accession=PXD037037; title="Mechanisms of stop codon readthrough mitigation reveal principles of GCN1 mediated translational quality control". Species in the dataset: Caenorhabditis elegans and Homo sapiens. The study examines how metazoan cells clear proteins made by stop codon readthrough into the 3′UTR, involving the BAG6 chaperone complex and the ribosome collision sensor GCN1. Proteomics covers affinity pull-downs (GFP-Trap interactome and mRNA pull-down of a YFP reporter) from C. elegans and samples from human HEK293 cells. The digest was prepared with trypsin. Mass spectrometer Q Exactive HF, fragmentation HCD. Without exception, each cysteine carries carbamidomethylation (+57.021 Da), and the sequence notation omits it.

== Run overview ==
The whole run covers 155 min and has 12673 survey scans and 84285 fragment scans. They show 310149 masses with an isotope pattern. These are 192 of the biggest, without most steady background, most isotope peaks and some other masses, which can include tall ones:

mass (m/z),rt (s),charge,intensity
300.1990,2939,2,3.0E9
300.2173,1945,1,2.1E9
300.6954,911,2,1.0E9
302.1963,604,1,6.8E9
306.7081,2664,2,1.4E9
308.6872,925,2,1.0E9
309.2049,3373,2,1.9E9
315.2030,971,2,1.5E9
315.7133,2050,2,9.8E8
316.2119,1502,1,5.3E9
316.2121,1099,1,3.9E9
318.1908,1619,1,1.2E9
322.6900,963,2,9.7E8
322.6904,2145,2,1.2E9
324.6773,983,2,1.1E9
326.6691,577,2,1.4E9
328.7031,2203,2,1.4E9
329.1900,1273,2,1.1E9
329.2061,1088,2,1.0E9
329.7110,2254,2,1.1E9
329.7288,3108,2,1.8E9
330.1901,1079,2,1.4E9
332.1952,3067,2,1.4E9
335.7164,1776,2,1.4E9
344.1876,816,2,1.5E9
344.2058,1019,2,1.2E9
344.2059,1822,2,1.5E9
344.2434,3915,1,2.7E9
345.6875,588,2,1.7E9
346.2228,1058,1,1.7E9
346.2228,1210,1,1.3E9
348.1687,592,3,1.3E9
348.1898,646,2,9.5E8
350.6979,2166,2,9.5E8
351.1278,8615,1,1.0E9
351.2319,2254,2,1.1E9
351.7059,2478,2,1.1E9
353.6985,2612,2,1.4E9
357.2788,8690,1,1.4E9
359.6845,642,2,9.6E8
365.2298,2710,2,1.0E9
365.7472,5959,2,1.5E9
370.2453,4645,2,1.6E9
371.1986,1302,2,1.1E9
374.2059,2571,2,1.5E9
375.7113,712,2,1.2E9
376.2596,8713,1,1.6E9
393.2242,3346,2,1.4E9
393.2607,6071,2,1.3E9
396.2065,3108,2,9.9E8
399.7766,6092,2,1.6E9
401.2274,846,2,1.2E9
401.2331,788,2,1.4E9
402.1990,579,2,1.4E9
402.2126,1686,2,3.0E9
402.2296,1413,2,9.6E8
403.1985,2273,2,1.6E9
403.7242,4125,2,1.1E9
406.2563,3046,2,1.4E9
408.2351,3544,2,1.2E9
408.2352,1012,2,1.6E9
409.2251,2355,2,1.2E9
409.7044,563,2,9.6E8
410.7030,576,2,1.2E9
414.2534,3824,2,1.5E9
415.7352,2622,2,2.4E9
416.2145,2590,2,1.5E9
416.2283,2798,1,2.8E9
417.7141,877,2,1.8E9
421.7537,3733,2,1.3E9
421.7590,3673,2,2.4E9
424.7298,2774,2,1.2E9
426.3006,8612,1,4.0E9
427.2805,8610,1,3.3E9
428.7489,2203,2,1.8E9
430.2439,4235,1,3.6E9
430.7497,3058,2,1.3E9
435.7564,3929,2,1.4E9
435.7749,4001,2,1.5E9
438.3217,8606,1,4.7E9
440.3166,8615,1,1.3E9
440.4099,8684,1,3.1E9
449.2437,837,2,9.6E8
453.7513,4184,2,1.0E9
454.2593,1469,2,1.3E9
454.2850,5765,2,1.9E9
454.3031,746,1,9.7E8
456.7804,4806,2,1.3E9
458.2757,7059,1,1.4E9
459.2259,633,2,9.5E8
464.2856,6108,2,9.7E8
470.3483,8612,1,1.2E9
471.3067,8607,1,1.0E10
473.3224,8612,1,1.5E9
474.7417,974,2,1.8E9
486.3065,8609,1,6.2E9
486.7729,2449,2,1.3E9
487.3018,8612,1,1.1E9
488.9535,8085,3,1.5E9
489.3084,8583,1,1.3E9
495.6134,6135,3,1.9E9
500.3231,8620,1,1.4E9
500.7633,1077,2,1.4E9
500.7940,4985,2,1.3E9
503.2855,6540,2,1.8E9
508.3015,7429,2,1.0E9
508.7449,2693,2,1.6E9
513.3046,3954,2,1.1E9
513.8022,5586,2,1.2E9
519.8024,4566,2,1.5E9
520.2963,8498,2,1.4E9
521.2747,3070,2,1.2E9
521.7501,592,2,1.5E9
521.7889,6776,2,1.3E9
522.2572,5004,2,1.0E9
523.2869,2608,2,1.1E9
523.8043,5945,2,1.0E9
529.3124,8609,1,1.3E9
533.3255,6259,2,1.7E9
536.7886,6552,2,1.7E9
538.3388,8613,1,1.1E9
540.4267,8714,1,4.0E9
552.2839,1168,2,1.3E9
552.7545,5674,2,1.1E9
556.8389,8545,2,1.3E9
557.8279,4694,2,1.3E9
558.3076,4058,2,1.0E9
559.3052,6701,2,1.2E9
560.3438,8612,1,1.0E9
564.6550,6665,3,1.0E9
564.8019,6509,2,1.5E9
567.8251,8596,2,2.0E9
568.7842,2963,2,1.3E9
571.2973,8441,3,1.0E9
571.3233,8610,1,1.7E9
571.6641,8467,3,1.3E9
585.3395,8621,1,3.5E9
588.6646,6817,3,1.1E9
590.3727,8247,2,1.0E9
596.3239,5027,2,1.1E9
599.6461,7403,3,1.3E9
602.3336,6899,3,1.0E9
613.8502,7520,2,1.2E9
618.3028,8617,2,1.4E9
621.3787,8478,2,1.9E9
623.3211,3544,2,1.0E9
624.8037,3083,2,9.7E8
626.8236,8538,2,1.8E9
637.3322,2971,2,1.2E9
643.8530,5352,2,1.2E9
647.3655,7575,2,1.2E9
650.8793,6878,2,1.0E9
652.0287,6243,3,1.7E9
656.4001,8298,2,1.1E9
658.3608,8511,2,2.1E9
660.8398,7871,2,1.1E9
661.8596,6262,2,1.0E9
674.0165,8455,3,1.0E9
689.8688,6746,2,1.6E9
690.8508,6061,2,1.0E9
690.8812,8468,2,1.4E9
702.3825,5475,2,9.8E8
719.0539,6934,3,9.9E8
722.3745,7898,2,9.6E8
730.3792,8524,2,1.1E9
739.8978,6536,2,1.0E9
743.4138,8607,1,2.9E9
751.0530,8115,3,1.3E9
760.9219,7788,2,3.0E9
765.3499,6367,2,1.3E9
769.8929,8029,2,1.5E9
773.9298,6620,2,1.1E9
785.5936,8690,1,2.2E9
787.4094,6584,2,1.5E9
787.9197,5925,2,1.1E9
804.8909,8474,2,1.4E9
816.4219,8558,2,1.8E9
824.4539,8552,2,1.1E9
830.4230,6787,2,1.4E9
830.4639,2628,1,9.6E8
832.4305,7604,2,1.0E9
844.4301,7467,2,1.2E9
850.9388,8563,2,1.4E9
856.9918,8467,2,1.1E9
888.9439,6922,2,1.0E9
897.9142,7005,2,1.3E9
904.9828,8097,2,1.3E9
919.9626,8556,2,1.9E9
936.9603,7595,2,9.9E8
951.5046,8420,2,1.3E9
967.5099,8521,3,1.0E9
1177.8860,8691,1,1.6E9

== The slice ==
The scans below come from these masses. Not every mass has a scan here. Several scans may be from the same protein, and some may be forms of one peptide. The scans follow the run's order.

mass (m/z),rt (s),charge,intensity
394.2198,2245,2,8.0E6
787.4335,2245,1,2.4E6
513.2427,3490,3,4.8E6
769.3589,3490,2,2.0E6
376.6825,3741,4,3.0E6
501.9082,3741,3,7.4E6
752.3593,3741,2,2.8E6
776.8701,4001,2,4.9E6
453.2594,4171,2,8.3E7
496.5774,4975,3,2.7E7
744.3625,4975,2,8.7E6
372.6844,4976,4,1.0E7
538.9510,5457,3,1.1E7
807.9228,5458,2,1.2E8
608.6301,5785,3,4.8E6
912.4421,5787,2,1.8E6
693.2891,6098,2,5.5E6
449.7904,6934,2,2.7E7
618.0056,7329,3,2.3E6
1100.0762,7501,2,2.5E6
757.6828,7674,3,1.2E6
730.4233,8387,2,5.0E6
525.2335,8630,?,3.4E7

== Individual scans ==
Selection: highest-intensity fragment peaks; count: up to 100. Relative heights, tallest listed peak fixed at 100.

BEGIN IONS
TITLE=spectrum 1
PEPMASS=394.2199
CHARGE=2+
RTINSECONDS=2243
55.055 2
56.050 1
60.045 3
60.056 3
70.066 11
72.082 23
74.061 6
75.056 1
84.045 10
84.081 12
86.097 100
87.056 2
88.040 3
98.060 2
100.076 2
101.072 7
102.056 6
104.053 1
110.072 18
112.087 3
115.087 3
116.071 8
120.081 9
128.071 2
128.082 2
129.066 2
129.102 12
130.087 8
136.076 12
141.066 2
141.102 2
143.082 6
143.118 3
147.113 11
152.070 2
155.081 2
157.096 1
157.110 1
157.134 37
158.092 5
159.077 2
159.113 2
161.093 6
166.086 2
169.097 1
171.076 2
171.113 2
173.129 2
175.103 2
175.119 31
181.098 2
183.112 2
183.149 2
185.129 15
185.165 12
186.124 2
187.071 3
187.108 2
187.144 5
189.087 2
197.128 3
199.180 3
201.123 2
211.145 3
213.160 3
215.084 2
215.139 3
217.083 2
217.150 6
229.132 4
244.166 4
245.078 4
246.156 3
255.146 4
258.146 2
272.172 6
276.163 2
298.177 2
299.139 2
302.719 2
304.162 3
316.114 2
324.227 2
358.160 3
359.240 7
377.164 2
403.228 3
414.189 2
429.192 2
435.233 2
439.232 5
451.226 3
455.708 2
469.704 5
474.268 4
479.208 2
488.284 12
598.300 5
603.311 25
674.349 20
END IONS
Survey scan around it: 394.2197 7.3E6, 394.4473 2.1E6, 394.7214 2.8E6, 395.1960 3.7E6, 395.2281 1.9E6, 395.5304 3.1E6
Putative peptide: LADELAR 99%
Fragment matches:
| m/z | ion |
|---|---|
| 175.12 | y1 |
| 246.16 | y2 |
| 359.24 | y3 |
| 488.28 | y4 |
| 603.31 | y5 |
| 674.35 | y6 |
| 185.13 | b2 |
| 157.11 | y1-H2O |
| 158.09 | y1-NH3 |
| 229.13 | y2-NH3 |
| 157.13 | a2 |
| 159.08 | int AD-CO |
| 187.07 | int AD |
| 217.08 | int DE-CO |
| 245.08 | int DE |
| 316.11 | int ADE |
| 358.16 | int DEL |
| 84.05 | Imm-E-H2O |
| 86.10 | Imm-L/I |
| 88.04 | Imm-D |
| 102.06 | Imm-E |
| 112.09 | Imm-R-NH3 |

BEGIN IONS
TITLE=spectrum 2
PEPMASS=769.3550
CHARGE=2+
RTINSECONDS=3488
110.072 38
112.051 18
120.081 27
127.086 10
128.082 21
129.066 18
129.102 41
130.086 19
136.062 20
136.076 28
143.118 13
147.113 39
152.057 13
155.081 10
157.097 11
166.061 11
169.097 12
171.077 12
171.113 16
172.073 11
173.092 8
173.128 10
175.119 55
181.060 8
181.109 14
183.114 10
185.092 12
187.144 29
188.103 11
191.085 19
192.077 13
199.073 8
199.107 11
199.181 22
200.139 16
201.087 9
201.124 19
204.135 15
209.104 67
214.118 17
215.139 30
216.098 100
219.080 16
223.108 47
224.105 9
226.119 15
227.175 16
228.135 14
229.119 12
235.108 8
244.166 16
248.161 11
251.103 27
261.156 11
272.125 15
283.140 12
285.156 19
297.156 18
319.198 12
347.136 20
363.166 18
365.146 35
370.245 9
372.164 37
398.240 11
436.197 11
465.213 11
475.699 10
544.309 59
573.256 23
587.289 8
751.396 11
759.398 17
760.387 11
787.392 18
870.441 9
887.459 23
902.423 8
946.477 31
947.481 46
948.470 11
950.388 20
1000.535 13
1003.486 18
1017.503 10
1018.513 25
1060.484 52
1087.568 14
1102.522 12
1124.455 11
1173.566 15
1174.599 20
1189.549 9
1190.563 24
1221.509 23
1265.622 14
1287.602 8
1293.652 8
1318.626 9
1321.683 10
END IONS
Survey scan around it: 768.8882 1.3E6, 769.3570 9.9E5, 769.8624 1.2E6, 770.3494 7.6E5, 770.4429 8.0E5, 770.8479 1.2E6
Putative peptide: SYNLGTDTIHTCR 99%
Fragment matches:
| m/z | ion |
|---|---|
| 175.12 | y1 |
| 436.20 | y3 |
| 573.26 | y4 |
| 787.39 | y6 |
| 902.42 | y7 |
| 1060.48 | y9 |
| 1173.57 | y10 |
| 587.29 | y10++ |
| 1287.60 | y11 |
| 251.10 | b2 |
| 365.15 | b3 |
| 1102.52 | b10 |
| 347.14 | b3-H2O |
| 223.11 | a2 |
| 285.16 | int NLG |
| 110.07 | Imm-H |
| 136.08 | Imm-Y |

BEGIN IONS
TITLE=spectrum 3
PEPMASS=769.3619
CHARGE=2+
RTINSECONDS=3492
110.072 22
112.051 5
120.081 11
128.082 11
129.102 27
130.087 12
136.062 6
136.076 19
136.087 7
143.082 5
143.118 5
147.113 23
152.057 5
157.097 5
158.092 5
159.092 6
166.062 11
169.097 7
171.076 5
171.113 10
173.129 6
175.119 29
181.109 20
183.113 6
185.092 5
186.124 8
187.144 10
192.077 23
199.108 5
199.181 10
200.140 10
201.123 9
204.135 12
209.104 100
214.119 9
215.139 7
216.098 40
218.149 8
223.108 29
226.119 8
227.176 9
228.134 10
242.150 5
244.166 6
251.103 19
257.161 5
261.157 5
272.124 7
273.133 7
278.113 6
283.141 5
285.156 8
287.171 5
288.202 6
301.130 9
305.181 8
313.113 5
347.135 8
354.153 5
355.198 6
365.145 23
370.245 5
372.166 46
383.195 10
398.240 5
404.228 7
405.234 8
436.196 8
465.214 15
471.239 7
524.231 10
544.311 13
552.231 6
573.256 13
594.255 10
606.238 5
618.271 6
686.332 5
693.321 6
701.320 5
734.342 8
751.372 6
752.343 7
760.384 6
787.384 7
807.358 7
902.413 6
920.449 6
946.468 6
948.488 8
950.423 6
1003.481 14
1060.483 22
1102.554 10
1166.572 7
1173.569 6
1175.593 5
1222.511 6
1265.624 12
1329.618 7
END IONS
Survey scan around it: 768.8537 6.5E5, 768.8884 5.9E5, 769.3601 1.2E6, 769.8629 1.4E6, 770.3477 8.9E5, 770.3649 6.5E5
The same precursor as scan 2 and at about the same time. Recurring here: that scan's b3, y1, y3, y4, y6, y7, y9 and y10.
Putative peptide: SYNLGTDTIHTCR 99%
Fragment matches:
| m/z | ion |
|---|---|
| 175.12 | y1 |
| 436.20 | y3 |
| 573.26 | y4 |
| 787.38 | y6 |
| 902.41 | y7 |
| 1060.48 | y9 |
| 1173.57 | y10 |
| 251.10 | b2 |
| 365.15 | b3 |
| 158.09 | y1-NH3 |
| 347.14 | b3-H2O |
| 223.11 | a2 |
| 285.16 | int NLG |
| 110.07 | Imm-H |
| 136.08 | Imm-Y |

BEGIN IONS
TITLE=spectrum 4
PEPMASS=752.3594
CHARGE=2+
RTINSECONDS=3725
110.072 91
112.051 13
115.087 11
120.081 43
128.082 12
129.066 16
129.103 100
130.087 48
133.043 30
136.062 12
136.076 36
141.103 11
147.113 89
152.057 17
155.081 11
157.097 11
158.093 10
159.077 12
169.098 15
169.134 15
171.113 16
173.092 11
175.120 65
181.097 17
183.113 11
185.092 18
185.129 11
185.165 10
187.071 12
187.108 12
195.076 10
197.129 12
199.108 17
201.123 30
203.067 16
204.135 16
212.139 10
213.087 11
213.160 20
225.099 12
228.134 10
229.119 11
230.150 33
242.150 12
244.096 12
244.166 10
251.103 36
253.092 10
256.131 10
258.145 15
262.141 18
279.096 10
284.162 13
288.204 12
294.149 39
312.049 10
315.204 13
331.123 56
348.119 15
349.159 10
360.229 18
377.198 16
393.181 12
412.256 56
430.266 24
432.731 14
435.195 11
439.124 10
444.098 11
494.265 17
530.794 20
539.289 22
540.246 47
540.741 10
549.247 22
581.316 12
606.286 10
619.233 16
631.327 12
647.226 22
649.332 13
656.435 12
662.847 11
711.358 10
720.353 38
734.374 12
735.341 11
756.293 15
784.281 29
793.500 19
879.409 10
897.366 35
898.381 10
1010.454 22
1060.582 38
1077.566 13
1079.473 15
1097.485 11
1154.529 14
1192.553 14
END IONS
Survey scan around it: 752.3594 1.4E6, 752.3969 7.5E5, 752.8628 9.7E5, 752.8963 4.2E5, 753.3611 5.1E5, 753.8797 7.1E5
Putative peptide: DYCAHHLISLM(+15.99)K 99%
Fragment matches:
| m/z | ion |
|---|---|
| 147.11 | y1 |
| 294.15 | y2 |
| 494.27 | y4 |
| 279.10 | b2 |
| 439.12 | b3 |
| 647.23 | b5 |
| 784.28 | b6 |
| 897.37 | b7 |
| 1010.45 | b8 |
| 1097.49 | b9 |
| 549.25 | b9++ |
| 129.10 | y1-H2O |
| 130.09 | y1-NH3 |
| 230.15 | y2-CH4SO |
| 430.27 | y4-CH4SO |
| 656.44 | y6-CH4SO |
| 1079.47 | b9-H2O |
| 540.25 | b9-H2O++ |
| 1192.55 | b10-H2O |
| 251.10 | a2 |
| 619.23 | a5 |
| 756.29 | a6 |
| 110.07 | Imm-H |
| 133.04 | Imm-C(cam) |
| 136.08 | Imm-Y |

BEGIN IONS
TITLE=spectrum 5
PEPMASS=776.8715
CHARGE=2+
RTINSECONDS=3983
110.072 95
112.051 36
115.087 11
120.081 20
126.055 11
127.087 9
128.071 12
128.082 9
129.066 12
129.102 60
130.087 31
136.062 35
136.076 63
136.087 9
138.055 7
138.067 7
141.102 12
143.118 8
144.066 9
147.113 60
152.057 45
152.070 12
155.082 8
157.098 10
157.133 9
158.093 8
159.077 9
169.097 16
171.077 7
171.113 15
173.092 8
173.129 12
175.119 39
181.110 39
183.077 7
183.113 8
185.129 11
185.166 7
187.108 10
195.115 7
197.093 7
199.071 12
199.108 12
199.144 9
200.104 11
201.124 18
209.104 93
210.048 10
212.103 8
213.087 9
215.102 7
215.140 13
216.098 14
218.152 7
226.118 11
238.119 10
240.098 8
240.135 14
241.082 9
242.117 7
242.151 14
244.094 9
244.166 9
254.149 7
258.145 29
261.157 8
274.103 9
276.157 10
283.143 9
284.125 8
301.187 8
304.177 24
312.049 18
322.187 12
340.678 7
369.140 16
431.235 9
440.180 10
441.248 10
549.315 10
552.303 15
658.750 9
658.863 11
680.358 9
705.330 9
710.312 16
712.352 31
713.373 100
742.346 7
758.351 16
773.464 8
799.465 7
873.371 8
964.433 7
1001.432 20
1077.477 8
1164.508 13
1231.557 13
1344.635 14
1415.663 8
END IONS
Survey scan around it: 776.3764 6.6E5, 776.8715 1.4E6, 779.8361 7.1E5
Putative peptide: HALTGDDYQYLEK 99%
Fragment matches:
| m/z | ion |
|---|---|
| 147.11 | y1 |
| 276.16 | y2 |
| 552.30 | y4 |
| 680.36 | y5 |
| 1231.56 | y10 |
| 1344.64 | y11 |
| 1415.66 | y12 |
| 209.10 | b2 |
| 322.19 | b3 |
| 710.31 | b7 |
| 873.37 | b8 |
| 1001.43 | b9 |
| 1164.51 | b10 |
| 129.10 | y1-H2O |
| 130.09 | y1-NH3 |
| 258.15 | y2-H2O |
| 304.18 | b3-H2O |
| 181.11 | a2 |
| 274.10 | int TGD |
| 110.07 | Imm-H |
| 136.08 | Imm-Y |

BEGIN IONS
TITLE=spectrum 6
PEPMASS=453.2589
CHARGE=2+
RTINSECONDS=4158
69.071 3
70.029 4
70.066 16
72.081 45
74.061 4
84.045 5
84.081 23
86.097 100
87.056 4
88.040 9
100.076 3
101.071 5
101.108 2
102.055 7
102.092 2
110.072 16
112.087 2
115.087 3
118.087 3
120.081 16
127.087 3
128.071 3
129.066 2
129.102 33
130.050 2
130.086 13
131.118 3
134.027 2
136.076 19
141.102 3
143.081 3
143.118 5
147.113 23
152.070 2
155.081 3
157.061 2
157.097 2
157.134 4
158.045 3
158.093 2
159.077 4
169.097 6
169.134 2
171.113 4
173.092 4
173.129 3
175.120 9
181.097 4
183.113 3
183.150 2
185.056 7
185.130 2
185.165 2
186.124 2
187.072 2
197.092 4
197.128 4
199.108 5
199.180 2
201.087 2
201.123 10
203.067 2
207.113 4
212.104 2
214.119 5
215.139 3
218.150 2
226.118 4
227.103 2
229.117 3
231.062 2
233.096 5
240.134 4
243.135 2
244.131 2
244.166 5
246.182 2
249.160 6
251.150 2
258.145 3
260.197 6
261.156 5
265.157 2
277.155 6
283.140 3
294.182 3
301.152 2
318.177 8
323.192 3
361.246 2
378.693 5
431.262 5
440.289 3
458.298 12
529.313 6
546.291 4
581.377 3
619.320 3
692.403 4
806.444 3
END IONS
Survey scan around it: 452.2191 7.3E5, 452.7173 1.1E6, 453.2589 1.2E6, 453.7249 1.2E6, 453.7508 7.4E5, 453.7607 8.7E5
Putative peptide: VNSFPTLK 99%
Fragment matches:
| m/z | ion |
|---|---|
| 147.11 | y1 |
| 260.20 | y2 |
| 361.25 | y3 |
| 458.30 | y4 |
| 692.40 | y6 |
| 806.44 | y7 |
| 214.12 | b2 |
| 301.15 | b3 |
| 129.10 | y1-H2O |
| 130.09 | y1-NH3 |
| 440.29 | y4-H2O |
| 294.18 | y5-H2O++ |
| 197.09 | b2-NH3 |
| 283.14 | b3-H2O |
| 186.12 | a2 |
| 171.11 | int PT-CO |
| 181.10 | int PT-H2O |
| 197.13 | int TL-H2O |
| 199.11 | int PT |
| 215.14 | int TL |
| 70.07 | Imm-P |
| 72.08 | Imm-V |
| 74.06 | Imm-T |
| 84.08 | Imm-K-NH3 |
| 86.10 | Imm-L/I |
| 87.06 | Imm-N |
| 101.11 | Imm-K |
| 120.08 | Imm-F |

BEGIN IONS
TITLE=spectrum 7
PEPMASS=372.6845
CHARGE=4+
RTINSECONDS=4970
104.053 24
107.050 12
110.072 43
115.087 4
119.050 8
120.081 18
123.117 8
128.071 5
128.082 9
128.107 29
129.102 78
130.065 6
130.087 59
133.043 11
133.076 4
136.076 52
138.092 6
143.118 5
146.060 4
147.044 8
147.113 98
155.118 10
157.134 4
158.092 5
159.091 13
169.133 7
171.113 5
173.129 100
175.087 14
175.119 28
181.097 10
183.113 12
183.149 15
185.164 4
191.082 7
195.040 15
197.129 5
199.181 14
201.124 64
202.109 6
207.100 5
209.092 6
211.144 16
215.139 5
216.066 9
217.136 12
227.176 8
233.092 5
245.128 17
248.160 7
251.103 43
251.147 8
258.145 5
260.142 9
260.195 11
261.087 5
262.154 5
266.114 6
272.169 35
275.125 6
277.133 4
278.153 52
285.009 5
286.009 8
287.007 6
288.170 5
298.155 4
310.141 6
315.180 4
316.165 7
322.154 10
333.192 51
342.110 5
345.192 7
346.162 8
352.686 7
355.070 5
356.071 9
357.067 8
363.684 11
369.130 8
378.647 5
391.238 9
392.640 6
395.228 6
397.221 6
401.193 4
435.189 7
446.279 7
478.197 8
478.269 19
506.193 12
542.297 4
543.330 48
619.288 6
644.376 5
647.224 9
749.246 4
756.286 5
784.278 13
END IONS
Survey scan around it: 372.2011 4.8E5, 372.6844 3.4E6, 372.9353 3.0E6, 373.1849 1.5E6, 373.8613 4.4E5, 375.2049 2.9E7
Relative to scan 4, this peptide measures about 16.00 Da lighter. Shared peaks include that scan's b5, b6 and y1. Shifted by that mass: scan 4's y2 to 278.15, y4 to 478.27.
Putative peptide: DYCAHHLISLMK 99%
Fragment matches:
| m/z | ion |
|---|---|
| 147.11 | y1 |
| 278.15 | y2 |
| 391.24 | y3 |
| 478.27 | y4 |
| 647.22 | b5 |
| 784.28 | b6 |
| 129.10 | y1-H2O |
| 130.09 | y1-NH3 |
| 260.14 | y2-H2O |
| 261.09 | b2-H2O |
| 251.10 | a2 |
| 756.29 | a6 |
| 346.16 | int AHH |
| 506.19 | int CAHH |
| 104.05 | Imm-M |
| 110.07 | Imm-H |
| 133.04 | Imm-C(cam) |
| 136.08 | Imm-Y |

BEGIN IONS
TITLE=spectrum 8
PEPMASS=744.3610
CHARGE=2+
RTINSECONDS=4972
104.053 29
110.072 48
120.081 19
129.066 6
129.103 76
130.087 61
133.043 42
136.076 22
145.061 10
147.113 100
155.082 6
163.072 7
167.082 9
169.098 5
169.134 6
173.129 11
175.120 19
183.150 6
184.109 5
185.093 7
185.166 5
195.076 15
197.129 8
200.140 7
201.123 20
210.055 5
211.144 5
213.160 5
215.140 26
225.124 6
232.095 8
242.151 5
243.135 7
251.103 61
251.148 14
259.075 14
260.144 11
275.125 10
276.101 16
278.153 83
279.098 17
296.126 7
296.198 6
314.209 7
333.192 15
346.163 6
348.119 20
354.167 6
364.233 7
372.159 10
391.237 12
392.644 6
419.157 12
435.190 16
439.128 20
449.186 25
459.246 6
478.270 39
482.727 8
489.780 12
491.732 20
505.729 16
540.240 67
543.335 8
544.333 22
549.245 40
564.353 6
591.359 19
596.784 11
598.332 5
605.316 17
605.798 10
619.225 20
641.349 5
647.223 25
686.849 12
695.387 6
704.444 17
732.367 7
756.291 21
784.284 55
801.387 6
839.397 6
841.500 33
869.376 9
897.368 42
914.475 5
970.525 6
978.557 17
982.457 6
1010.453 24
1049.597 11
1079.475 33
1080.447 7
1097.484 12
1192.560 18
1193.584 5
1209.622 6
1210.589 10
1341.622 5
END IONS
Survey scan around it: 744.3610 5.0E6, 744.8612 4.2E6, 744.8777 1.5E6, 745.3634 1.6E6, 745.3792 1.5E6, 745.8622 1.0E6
The same neutral mass as scan 7, in a different charge state and at about the same time. Shared peaks include scan 7's b5, b6, y1, y2, y3 and y4.
Putative peptide: DYCAHHLISLMK 99%
Fragment matches:
| m/z | ion |
|---|---|
| 147.11 | y1 |
| 278.15 | y2 |
| 391.24 | y3 |
| 478.27 | y4 |
| 591.36 | y5 |
| 704.44 | y6 |
| 841.50 | y7 |
| 978.56 | y8 |
| 489.78 | y8++ |
| 1049.60 | y9 |
| 1209.62 | y10 |
| 605.32 | y10++ |
| 686.85 | y11++ |
| 279.10 | b2 |
| 439.13 | b3 |
| 647.22 | b5 |
| 784.28 | b6 |
| 392.64 | b6++ |
| 897.37 | b7 |
| 449.19 | b7++ |
| 1010.45 | b8 |
| 505.73 | b8++ |
| 1097.48 | b9 |
| 549.25 | b9++ |
| 1341.62 | b11 |
| 129.10 | y1-H2O |
| 130.09 | y1-NH3 |
| 260.14 | y2-H2O |
| 1079.48 | b9-H2O |
| 540.24 | b9-H2O++ |
| 1192.56 | b10-H2O |
| 596.78 | b10-H2O++ |
| 251.10 | a2 |
| 756.29 | a6 |
| 869.38 | a7 |
| 982.46 | a8 |
| 173.13 | int IS-CO |
| 201.12 | int IS |
| 251.15 | int HL |
| 275.13 | int HH |
| 296.20 | int LIS-H2O |
| 314.21 | int LIS |
| 346.16 | int AHH |
| 364.23 | int HLI |
| 459.25 | int AHHL |
| 104.05 | Imm-M |
| 110.07 | Imm-H |
| 133.04 | Imm-C(cam) |
| 136.08 | Imm-Y |

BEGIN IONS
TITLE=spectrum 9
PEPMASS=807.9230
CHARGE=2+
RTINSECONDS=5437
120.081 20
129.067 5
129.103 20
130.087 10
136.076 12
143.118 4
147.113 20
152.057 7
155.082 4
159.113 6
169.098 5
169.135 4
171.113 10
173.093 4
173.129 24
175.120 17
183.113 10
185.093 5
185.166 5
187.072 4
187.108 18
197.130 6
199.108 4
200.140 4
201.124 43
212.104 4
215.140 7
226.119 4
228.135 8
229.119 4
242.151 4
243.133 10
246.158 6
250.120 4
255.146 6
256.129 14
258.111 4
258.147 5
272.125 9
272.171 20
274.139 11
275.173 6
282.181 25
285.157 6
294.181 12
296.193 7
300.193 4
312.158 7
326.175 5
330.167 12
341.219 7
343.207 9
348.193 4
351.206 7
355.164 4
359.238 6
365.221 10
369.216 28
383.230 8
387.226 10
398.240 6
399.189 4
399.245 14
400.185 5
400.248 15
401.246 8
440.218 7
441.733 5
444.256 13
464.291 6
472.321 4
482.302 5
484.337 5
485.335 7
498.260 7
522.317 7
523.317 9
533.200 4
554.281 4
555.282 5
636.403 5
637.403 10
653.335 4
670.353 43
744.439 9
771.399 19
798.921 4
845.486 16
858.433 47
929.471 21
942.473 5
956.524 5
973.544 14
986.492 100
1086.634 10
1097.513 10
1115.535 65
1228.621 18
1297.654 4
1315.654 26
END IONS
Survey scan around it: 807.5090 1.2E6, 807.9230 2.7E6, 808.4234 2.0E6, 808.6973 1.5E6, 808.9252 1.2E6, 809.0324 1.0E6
Putative peptide: LSVSLEGASTPETAPR 99%
Fragment matches:
| m/z | ion |
|---|---|
| 175.12 | y1 |
| 272.17 | y2 |
| 343.21 | y3 |
| 444.26 | y4 |
| 670.35 | y6 |
| 771.40 | y7 |
| 858.43 | y8 |
| 929.47 | y9 |
| 986.49 | y10 |
| 1115.54 | y11 |
| 1228.62 | y12 |
| 1315.65 | y13 |
| 201.12 | b2 |
| 300.19 | b3 |
| 387.23 | b4 |
| 255.15 | y2-NH3 |
| 1097.51 | y11-H2O |
| 1297.65 | y13-H2O |
| 183.11 | b2-H2O |
| 282.18 | b3-H2O |
| 369.22 | b4-H2O |
| 482.30 | b5-H2O |
| 173.13 | a2 |
| 798.92 | precursor-H2O++ |
| 129.07 | int GA |
| 155.08 | int TA-H2O |
| 159.11 | int SV-CO |
| 169.10 | int AP |
| 171.11 | int TP-CO |
| 173.09 | int TA |
| 187.07 | int EG |
| 187.11 | int SV |
| 199.11 | int TP |
| 215.14 | int LE-CO |
| 243.13 | int LE |
| 256.13 | int SVS-H2O |
| 258.11 | int EGA |
| 274.14 | int SVS |
| 312.16 | int SLE-H2O |
| 330.17 | int SLE |
| 399.19 | int PETA |

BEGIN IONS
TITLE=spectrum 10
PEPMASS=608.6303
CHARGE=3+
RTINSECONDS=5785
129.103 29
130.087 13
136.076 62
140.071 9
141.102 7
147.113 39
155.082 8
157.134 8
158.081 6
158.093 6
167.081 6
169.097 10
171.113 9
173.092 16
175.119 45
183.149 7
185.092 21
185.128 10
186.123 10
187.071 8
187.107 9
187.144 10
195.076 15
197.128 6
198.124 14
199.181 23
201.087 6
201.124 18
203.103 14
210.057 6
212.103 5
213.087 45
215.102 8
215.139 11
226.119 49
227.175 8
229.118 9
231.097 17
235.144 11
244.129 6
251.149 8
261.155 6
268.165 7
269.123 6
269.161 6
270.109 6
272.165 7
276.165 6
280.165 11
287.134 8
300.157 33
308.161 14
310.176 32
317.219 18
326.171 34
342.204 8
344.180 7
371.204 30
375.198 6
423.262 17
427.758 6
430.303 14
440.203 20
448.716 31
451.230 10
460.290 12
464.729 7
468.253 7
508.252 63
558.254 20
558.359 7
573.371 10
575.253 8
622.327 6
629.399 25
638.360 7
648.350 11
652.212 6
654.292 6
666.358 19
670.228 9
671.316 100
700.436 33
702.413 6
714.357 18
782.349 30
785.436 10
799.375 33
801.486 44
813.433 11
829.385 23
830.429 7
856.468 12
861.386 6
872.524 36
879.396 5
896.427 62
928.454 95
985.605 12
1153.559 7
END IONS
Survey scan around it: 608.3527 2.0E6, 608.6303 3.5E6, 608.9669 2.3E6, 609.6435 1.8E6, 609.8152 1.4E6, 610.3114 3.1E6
Putative peptide: VDRPPTFDPQYGFER 99%
Fragment matches:
| m/z | ion |
|---|---|
| 175.12 | y1 |
| 451.23 | y3 |
| 226.12 | y3++ |
| 508.25 | y4 |
| 671.32 | y5 |
| 799.38 | y6 |
| 896.43 | y7 |
| 448.72 | y7++ |
| 215.10 | b2 |
| 371.20 | b3 |
| 468.25 | b4 |
| 666.36 | b6 |
| 813.43 | b7 |
| 928.45 | b8 |
| 464.73 | b8++ |
| 1153.56 | b10 |
| 158.09 | y1-NH3 |
| 287.13 | y2-NH3 |
| 654.29 | y5-NH3 |
| 782.35 | y6-NH3 |
| 879.40 | y7-NH3 |
| 440.20 | y7-NH3++ |
| 648.35 | b6-H2O |
| 187.11 | a2 |
| 638.36 | a6 |
| 785.44 | a7 |
| 185.09 | int DP-CO |
| 213.09 | int DP |
| 558.25 | int PPTFD |
| 136.08 | Imm-Y |

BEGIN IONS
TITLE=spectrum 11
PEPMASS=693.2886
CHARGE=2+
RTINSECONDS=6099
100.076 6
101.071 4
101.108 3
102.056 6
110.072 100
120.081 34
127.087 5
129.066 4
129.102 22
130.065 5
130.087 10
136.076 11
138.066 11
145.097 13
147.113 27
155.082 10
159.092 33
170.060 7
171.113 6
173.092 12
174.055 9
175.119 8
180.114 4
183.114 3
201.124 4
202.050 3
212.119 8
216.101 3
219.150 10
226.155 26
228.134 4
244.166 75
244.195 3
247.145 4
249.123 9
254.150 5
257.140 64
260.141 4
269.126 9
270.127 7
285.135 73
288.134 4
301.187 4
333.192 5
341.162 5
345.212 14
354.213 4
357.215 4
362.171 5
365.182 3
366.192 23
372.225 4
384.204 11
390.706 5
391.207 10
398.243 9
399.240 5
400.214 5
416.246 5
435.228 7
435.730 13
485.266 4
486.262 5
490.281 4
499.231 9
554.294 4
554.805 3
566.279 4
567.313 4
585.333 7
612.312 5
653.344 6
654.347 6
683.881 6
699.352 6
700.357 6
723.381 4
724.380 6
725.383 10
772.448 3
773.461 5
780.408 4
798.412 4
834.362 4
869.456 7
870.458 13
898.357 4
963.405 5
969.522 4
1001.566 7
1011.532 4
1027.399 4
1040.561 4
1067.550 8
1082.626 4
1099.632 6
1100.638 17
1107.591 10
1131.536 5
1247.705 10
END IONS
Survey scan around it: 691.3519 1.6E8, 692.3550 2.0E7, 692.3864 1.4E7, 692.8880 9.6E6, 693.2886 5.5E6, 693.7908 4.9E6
Putative peptide: ATWEEM(+15.99)EQW(+31.99)K 35%
Fragment matches:
| m/z | ion |
|---|---|
| 147.11 | y1 |
| 365.18 | y2 |
| 898.36 | y6 |
| 1027.40 | y7 |
| 173.09 | b2 |
| 129.10 | y1-H2O |
| 130.09 | y1-NH3 |
| 834.36 | y6-CH4SO |
| 963.41 | y7-CH4SO |
| 155.08 | b2-H2O |
| 341.16 | b3-H2O |
| 145.10 | a2 |
| 101.07 | Imm-Q |
| 101.11 | Imm-K |
| 102.06 | Imm-E |
| 159.09 | Imm-W |

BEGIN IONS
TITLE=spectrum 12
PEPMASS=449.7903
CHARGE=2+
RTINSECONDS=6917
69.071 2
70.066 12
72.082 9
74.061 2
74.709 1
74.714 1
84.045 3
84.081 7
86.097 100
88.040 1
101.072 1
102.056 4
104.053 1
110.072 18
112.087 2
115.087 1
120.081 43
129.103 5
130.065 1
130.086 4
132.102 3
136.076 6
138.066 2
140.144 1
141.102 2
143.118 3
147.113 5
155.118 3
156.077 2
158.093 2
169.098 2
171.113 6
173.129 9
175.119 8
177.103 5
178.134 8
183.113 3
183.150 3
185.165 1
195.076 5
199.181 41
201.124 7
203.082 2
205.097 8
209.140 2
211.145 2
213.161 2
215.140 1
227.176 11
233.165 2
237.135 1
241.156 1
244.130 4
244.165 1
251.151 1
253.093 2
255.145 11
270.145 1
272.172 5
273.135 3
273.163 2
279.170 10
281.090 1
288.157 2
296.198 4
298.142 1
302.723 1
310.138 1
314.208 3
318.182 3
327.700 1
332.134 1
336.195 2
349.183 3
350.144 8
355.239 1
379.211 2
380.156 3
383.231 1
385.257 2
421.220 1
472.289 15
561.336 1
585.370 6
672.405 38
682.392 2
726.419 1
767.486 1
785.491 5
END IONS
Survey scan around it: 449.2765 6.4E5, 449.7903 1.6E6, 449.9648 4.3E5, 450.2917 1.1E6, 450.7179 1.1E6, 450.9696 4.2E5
Putative peptide: LISLPLSR 65%
Fragment matches:
| m/z | ion |
|---|---|
| 175.12 | y1 |
| 472.29 | y4 |
| 585.37 | y5 |
| 672.41 | y6 |
| 785.49 | y7 |
| 227.18 | b2 |
| 314.21 | b3 |
| 158.09 | y1-NH3 |
| 327.70 | y6-H2O++ |
| 296.20 | b3-H2O |
| 199.18 | a2 |
| 173.13 | int IS-CO |
| 183.11 | int IS-H2O |
| 183.15 | int LP-CO |
| 201.12 | int IS |
| 211.15 | int LP |
| 70.07 | Imm-P |
| 86.10 | Imm-L/I |
| 112.09 | Imm-R-NH3 |

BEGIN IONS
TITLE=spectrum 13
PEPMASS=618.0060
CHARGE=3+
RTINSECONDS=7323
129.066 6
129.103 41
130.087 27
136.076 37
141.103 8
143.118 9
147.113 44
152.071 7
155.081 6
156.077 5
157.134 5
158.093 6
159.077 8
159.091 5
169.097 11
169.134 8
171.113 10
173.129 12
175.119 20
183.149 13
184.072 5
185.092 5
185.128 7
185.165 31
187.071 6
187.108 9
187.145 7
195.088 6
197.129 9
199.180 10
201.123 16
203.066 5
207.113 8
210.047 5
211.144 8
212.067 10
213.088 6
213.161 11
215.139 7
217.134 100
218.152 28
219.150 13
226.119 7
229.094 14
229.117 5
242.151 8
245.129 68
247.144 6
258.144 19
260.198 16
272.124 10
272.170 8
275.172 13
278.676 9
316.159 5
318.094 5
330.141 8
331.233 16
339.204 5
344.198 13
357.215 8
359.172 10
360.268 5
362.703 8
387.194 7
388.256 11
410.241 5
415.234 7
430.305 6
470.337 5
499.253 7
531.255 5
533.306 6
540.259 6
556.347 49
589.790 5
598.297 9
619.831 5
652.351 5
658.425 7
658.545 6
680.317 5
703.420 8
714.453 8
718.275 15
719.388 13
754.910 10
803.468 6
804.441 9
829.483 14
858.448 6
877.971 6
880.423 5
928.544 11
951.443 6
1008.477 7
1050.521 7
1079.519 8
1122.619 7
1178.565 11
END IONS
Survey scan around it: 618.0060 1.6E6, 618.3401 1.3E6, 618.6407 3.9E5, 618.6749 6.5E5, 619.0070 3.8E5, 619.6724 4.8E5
Putative peptide: PFVASLDGHVDGVQVLAK 99%
Fragment matches:
| m/z | ion |
|---|---|
| 147.11 | y1 |
| 218.15 | y2 |
| 331.23 | y3 |
| 430.31 | y4 |
| 714.45 | y7 |
| 829.48 | y8 |
| 928.54 | y9 |
| 533.31 | y10++ |
| 1122.62 | y11 |
| 719.39 | y14++ |
| 754.91 | y15++ |
| 804.44 | y16++ |
| 877.97 | y17++ |
| 245.13 | b2 |
| 344.20 | b3 |
| 415.23 | b4 |
| 598.30 | b12++ |
| 129.10 | y1-H2O |
| 130.09 | y1-NH3 |
| 201.12 | y2-NH3 |
| 217.13 | a2 |
| 258.14 | int VAS |
| 272.12 | int VDG |

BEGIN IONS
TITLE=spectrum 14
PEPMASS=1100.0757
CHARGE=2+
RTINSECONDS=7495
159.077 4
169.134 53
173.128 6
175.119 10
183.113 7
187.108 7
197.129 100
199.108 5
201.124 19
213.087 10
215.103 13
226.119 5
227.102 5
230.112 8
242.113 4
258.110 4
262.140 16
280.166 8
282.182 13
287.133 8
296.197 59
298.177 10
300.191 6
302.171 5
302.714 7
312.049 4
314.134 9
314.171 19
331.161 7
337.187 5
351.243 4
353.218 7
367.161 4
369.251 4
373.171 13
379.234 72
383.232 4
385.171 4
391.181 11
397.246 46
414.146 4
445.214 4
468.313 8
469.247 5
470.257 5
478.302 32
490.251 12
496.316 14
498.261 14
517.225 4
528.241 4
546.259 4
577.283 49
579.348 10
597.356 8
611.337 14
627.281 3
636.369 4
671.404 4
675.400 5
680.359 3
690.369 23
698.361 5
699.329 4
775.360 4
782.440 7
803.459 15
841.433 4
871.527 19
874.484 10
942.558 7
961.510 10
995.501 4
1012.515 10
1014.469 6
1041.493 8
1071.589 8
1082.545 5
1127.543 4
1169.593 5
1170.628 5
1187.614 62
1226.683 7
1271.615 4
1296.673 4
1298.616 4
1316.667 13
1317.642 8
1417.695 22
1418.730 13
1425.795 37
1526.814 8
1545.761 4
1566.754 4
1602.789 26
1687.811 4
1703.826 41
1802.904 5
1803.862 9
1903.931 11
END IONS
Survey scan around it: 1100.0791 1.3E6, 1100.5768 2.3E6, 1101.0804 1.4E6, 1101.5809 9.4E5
Putative peptide: PVVTVTGQTEPESALISVEDK 99%
Fragment matches:
| m/z | ion |
|---|---|
| 262.14 | y2 |
| 391.18 | y3 |
| 490.25 | y4 |
| 577.28 | y5 |
| 690.37 | y6 |
| 803.46 | y7 |
| 874.48 | y8 |
| 961.51 | y9 |
| 1187.61 | y11 |
| 1316.67 | y12 |
| 1417.70 | y13 |
| 1545.76 | y14 |
| 1602.79 | y15 |
| 1703.83 | y16 |
| 1802.90 | y17 |
| 1903.93 | y18 |
| 197.13 | b2 |
| 296.20 | b3 |
| 397.25 | b4 |
| 496.32 | b5 |
| 597.36 | b6 |
| 782.44 | b8 |
| 1012.52 | b10 |
| 373.17 | y3-H2O |
| 1169.59 | y11-H2O |
| 379.23 | b4-H2O |
| 478.30 | b5-H2O |
| 579.35 | b6-H2O |
| 636.37 | b7-H2O |
| 995.50 | b10-NH3 |
| 169.13 | a2 |
| 369.25 | a4 |
| 159.08 | int TG |
| 173.13 | int VT-CO |
| 183.11 | int VT-H2O |
| 187.11 | int SV |
| 199.11 | int EP-CO |
| 201.12 | int VT |
| 227.10 | int EP |
| 230.11 | int QT |
| 282.18 | int VVT-H2O |
| 287.13 | int TGQ |
| 300.19 | int VVT |
| 302.17 | int TVT |
| 314.13 | int PES |
| 385.17 | int PESA |
| 611.34 | int PESALI |

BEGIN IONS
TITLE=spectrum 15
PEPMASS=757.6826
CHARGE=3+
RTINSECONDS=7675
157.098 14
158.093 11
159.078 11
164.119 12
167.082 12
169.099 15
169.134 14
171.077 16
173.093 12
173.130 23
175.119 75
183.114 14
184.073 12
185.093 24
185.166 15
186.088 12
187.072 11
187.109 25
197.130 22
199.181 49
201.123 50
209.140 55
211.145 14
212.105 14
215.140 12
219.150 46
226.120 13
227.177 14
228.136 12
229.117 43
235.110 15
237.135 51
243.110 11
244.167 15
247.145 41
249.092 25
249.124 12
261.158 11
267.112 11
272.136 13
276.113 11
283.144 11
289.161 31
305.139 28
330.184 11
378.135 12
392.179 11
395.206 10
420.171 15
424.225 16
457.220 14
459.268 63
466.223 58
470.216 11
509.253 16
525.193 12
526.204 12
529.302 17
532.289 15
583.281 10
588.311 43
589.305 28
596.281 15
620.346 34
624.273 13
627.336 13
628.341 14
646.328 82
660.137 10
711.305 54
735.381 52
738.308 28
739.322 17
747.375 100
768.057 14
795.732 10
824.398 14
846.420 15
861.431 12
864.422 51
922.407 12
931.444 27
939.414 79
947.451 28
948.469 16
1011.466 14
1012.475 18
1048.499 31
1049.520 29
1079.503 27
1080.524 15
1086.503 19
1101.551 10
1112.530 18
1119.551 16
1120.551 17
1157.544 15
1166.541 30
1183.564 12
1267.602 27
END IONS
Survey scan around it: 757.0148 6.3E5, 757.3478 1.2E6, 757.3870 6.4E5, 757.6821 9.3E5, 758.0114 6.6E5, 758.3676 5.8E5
Putative peptide: HVSANSDLDFATM(+15.99)EFEGLNR selected as M+2 99%
Fragment matches:
| m/z | ion |
|---|---|
| 175.12 | y1 |
| 289.16 | y2 |
| 459.27 | y4 |
| 588.31 | y5 |
| 735.38 | y6 |
| 864.42 | y7 |
| 1011.47 | y8 |
| 1183.56 | y10 |
| 237.14 | b2 |
| 395.21 | b4 |
| 509.25 | b5 |
| 596.28 | b6 |
| 711.31 | b7 |
| 824.40 | b8 |
| 939.41 | b9 |
| 470.22 | b9++ |
| 1086.50 | b10 |
| 1157.54 | b11 |
| 158.09 | y1-NH3 |
| 272.14 | y2-NH3 |
| 846.42 | y7-H2O |
| 1119.55 | y10-CH4SO |
| 922.41 | b9-NH3 |
| 209.14 | a2 |
| 378.14 | int TM(+15.99)E |
| 1012.48 | y8 M+1 |
| 1120.55 | y10-CH4SO M+1 |

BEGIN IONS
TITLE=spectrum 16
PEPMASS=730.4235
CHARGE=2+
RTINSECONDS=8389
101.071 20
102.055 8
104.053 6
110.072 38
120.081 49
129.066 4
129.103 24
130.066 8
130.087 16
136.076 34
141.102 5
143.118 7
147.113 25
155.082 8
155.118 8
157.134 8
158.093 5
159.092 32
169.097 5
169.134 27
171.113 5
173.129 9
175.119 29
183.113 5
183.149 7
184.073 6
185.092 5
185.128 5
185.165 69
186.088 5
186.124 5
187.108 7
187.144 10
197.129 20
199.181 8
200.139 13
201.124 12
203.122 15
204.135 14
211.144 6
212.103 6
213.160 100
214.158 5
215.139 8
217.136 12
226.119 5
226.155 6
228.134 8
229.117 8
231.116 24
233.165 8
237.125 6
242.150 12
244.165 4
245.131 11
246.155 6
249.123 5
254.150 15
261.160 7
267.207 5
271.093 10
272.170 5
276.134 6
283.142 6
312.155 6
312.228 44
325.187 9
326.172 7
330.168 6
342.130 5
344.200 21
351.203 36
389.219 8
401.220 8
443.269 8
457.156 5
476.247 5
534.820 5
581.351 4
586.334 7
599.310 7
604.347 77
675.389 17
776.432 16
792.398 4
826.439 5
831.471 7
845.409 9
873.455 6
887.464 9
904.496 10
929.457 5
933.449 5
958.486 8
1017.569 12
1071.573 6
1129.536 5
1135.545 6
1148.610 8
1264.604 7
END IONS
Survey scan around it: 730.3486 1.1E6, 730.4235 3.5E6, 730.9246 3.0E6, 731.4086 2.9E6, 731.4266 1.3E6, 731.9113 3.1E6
Putative peptide: VIVMLQTAPGVFGK 99%
Fragment matches:
| m/z | ion |
|---|---|
| 147.11 | y1 |
| 204.14 | y2 |
| 351.20 | y3 |
| 604.35 | y6 |
| 675.39 | y7 |
| 776.43 | y8 |
| 904.50 | y9 |
| 1017.57 | y10 |
| 1148.61 | y11 |
| 213.16 | b2 |
| 312.23 | b3 |
| 443.27 | b4 |
| 129.10 | y1-H2O |
| 130.09 | y1-NH3 |
| 186.12 | y2-H2O |
| 187.11 | y2-NH3 |
| 887.46 | y9-NH3 |
| 185.17 | a2 |
| 141.10 | int AP-CO |
| 155.08 | int PG |
| 169.10 | int AP |
| 203.12 | int VM-CO |
| 217.14 | int ML-CO |
| 226.12 | int APG |
| 231.12 | int VM |
| 242.15 | int LQ |
| 245.13 | int ML |
| 254.15 | int PGV |
| 325.19 | int APGV |
| 344.20 | int IVM |
| 401.22 | int PGVF |
| 101.07 | Imm-Q |
| 104.05 | Imm-M |
| 120.08 | Imm-F |

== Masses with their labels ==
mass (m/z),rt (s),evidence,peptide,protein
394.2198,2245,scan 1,LADELAR,ugt-46
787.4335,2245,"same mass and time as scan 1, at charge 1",LADELAR,ugt-46
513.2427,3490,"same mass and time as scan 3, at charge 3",SYNLGTDTIHTCR,dcaf-13
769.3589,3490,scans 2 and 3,SYNLGTDTIHTCR,dcaf-13
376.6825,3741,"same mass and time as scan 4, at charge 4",DYCAHHLISLM(+15.99)K,ndub-7
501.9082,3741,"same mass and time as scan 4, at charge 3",DYCAHHLISLM(+15.99)K,ndub-7
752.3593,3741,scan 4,DYCAHHLISLM(+15.99)K,ndub-7
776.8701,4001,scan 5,HALTGDDYQYLEK,cpt-2
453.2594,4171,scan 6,VNSFPTLK,pdi-1
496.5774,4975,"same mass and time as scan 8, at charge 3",DYCAHHLISLMK,ndub-7
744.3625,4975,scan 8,DYCAHHLISLMK,ndub-7
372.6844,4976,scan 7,DYCAHHLISLMK,ndub-7
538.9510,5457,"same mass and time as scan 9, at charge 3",LSVSLEGASTPETAPR,ndub-7
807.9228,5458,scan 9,LSVSLEGASTPETAPR,ndub-7
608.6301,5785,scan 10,VDRPPTFDPQYGFER,ndub-7
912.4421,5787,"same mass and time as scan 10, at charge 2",VDRPPTFDPQYGFER,ndub-7
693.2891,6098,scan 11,ATWEEM(+15.99)EQW(+31.99)K (only a guess),"ndub-7, if the peptide is right"
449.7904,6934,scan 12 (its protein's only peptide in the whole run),LISLPLSR (uncertain),"CHRAC1, if the peptide is right (rests on one peptide)"
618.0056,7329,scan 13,PFVASLDGHVDGVQVLAK,dcaf-13
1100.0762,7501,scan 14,PVVTVTGQTEPESALISVEDK,pat-2
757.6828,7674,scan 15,HVSANSDLDFATM(+15.99)EFEGLNR selected as M+2,cpt-2
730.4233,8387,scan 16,VIVMLQTAPGVFGK,pat-2
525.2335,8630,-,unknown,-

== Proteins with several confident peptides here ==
- Scans 2, 3 and 13: 2 peptides of DDB1- and CUL4-associated factor 13 (dcaf-13, Q23494). These scans cover residues 57-74 and 188-200 of its 444 residues.
- Scans 4, 7, 8, 9 and 10: 3 peptides of NADH dehydrogenase [ubiquinone] 1 beta subcomplex subunit 7 (ndub-7, P90789). These scans cover residues 5-35 and 60-71 of its 123 residues. Scan 11 may belong here too.
- Scans 5 and 15: 2 peptides of Calponin-homology (CH) domain-containing protein (cpt-2, G5ECS9). These scans cover residues 18-30 and 428-447 of its 646 residues.
- Scans 14 and 16: 2 peptides of Integrin alpha pat-2 (pat-2, P34446). These scans cover residues 350-363 and 475-495 of its 1226 residues.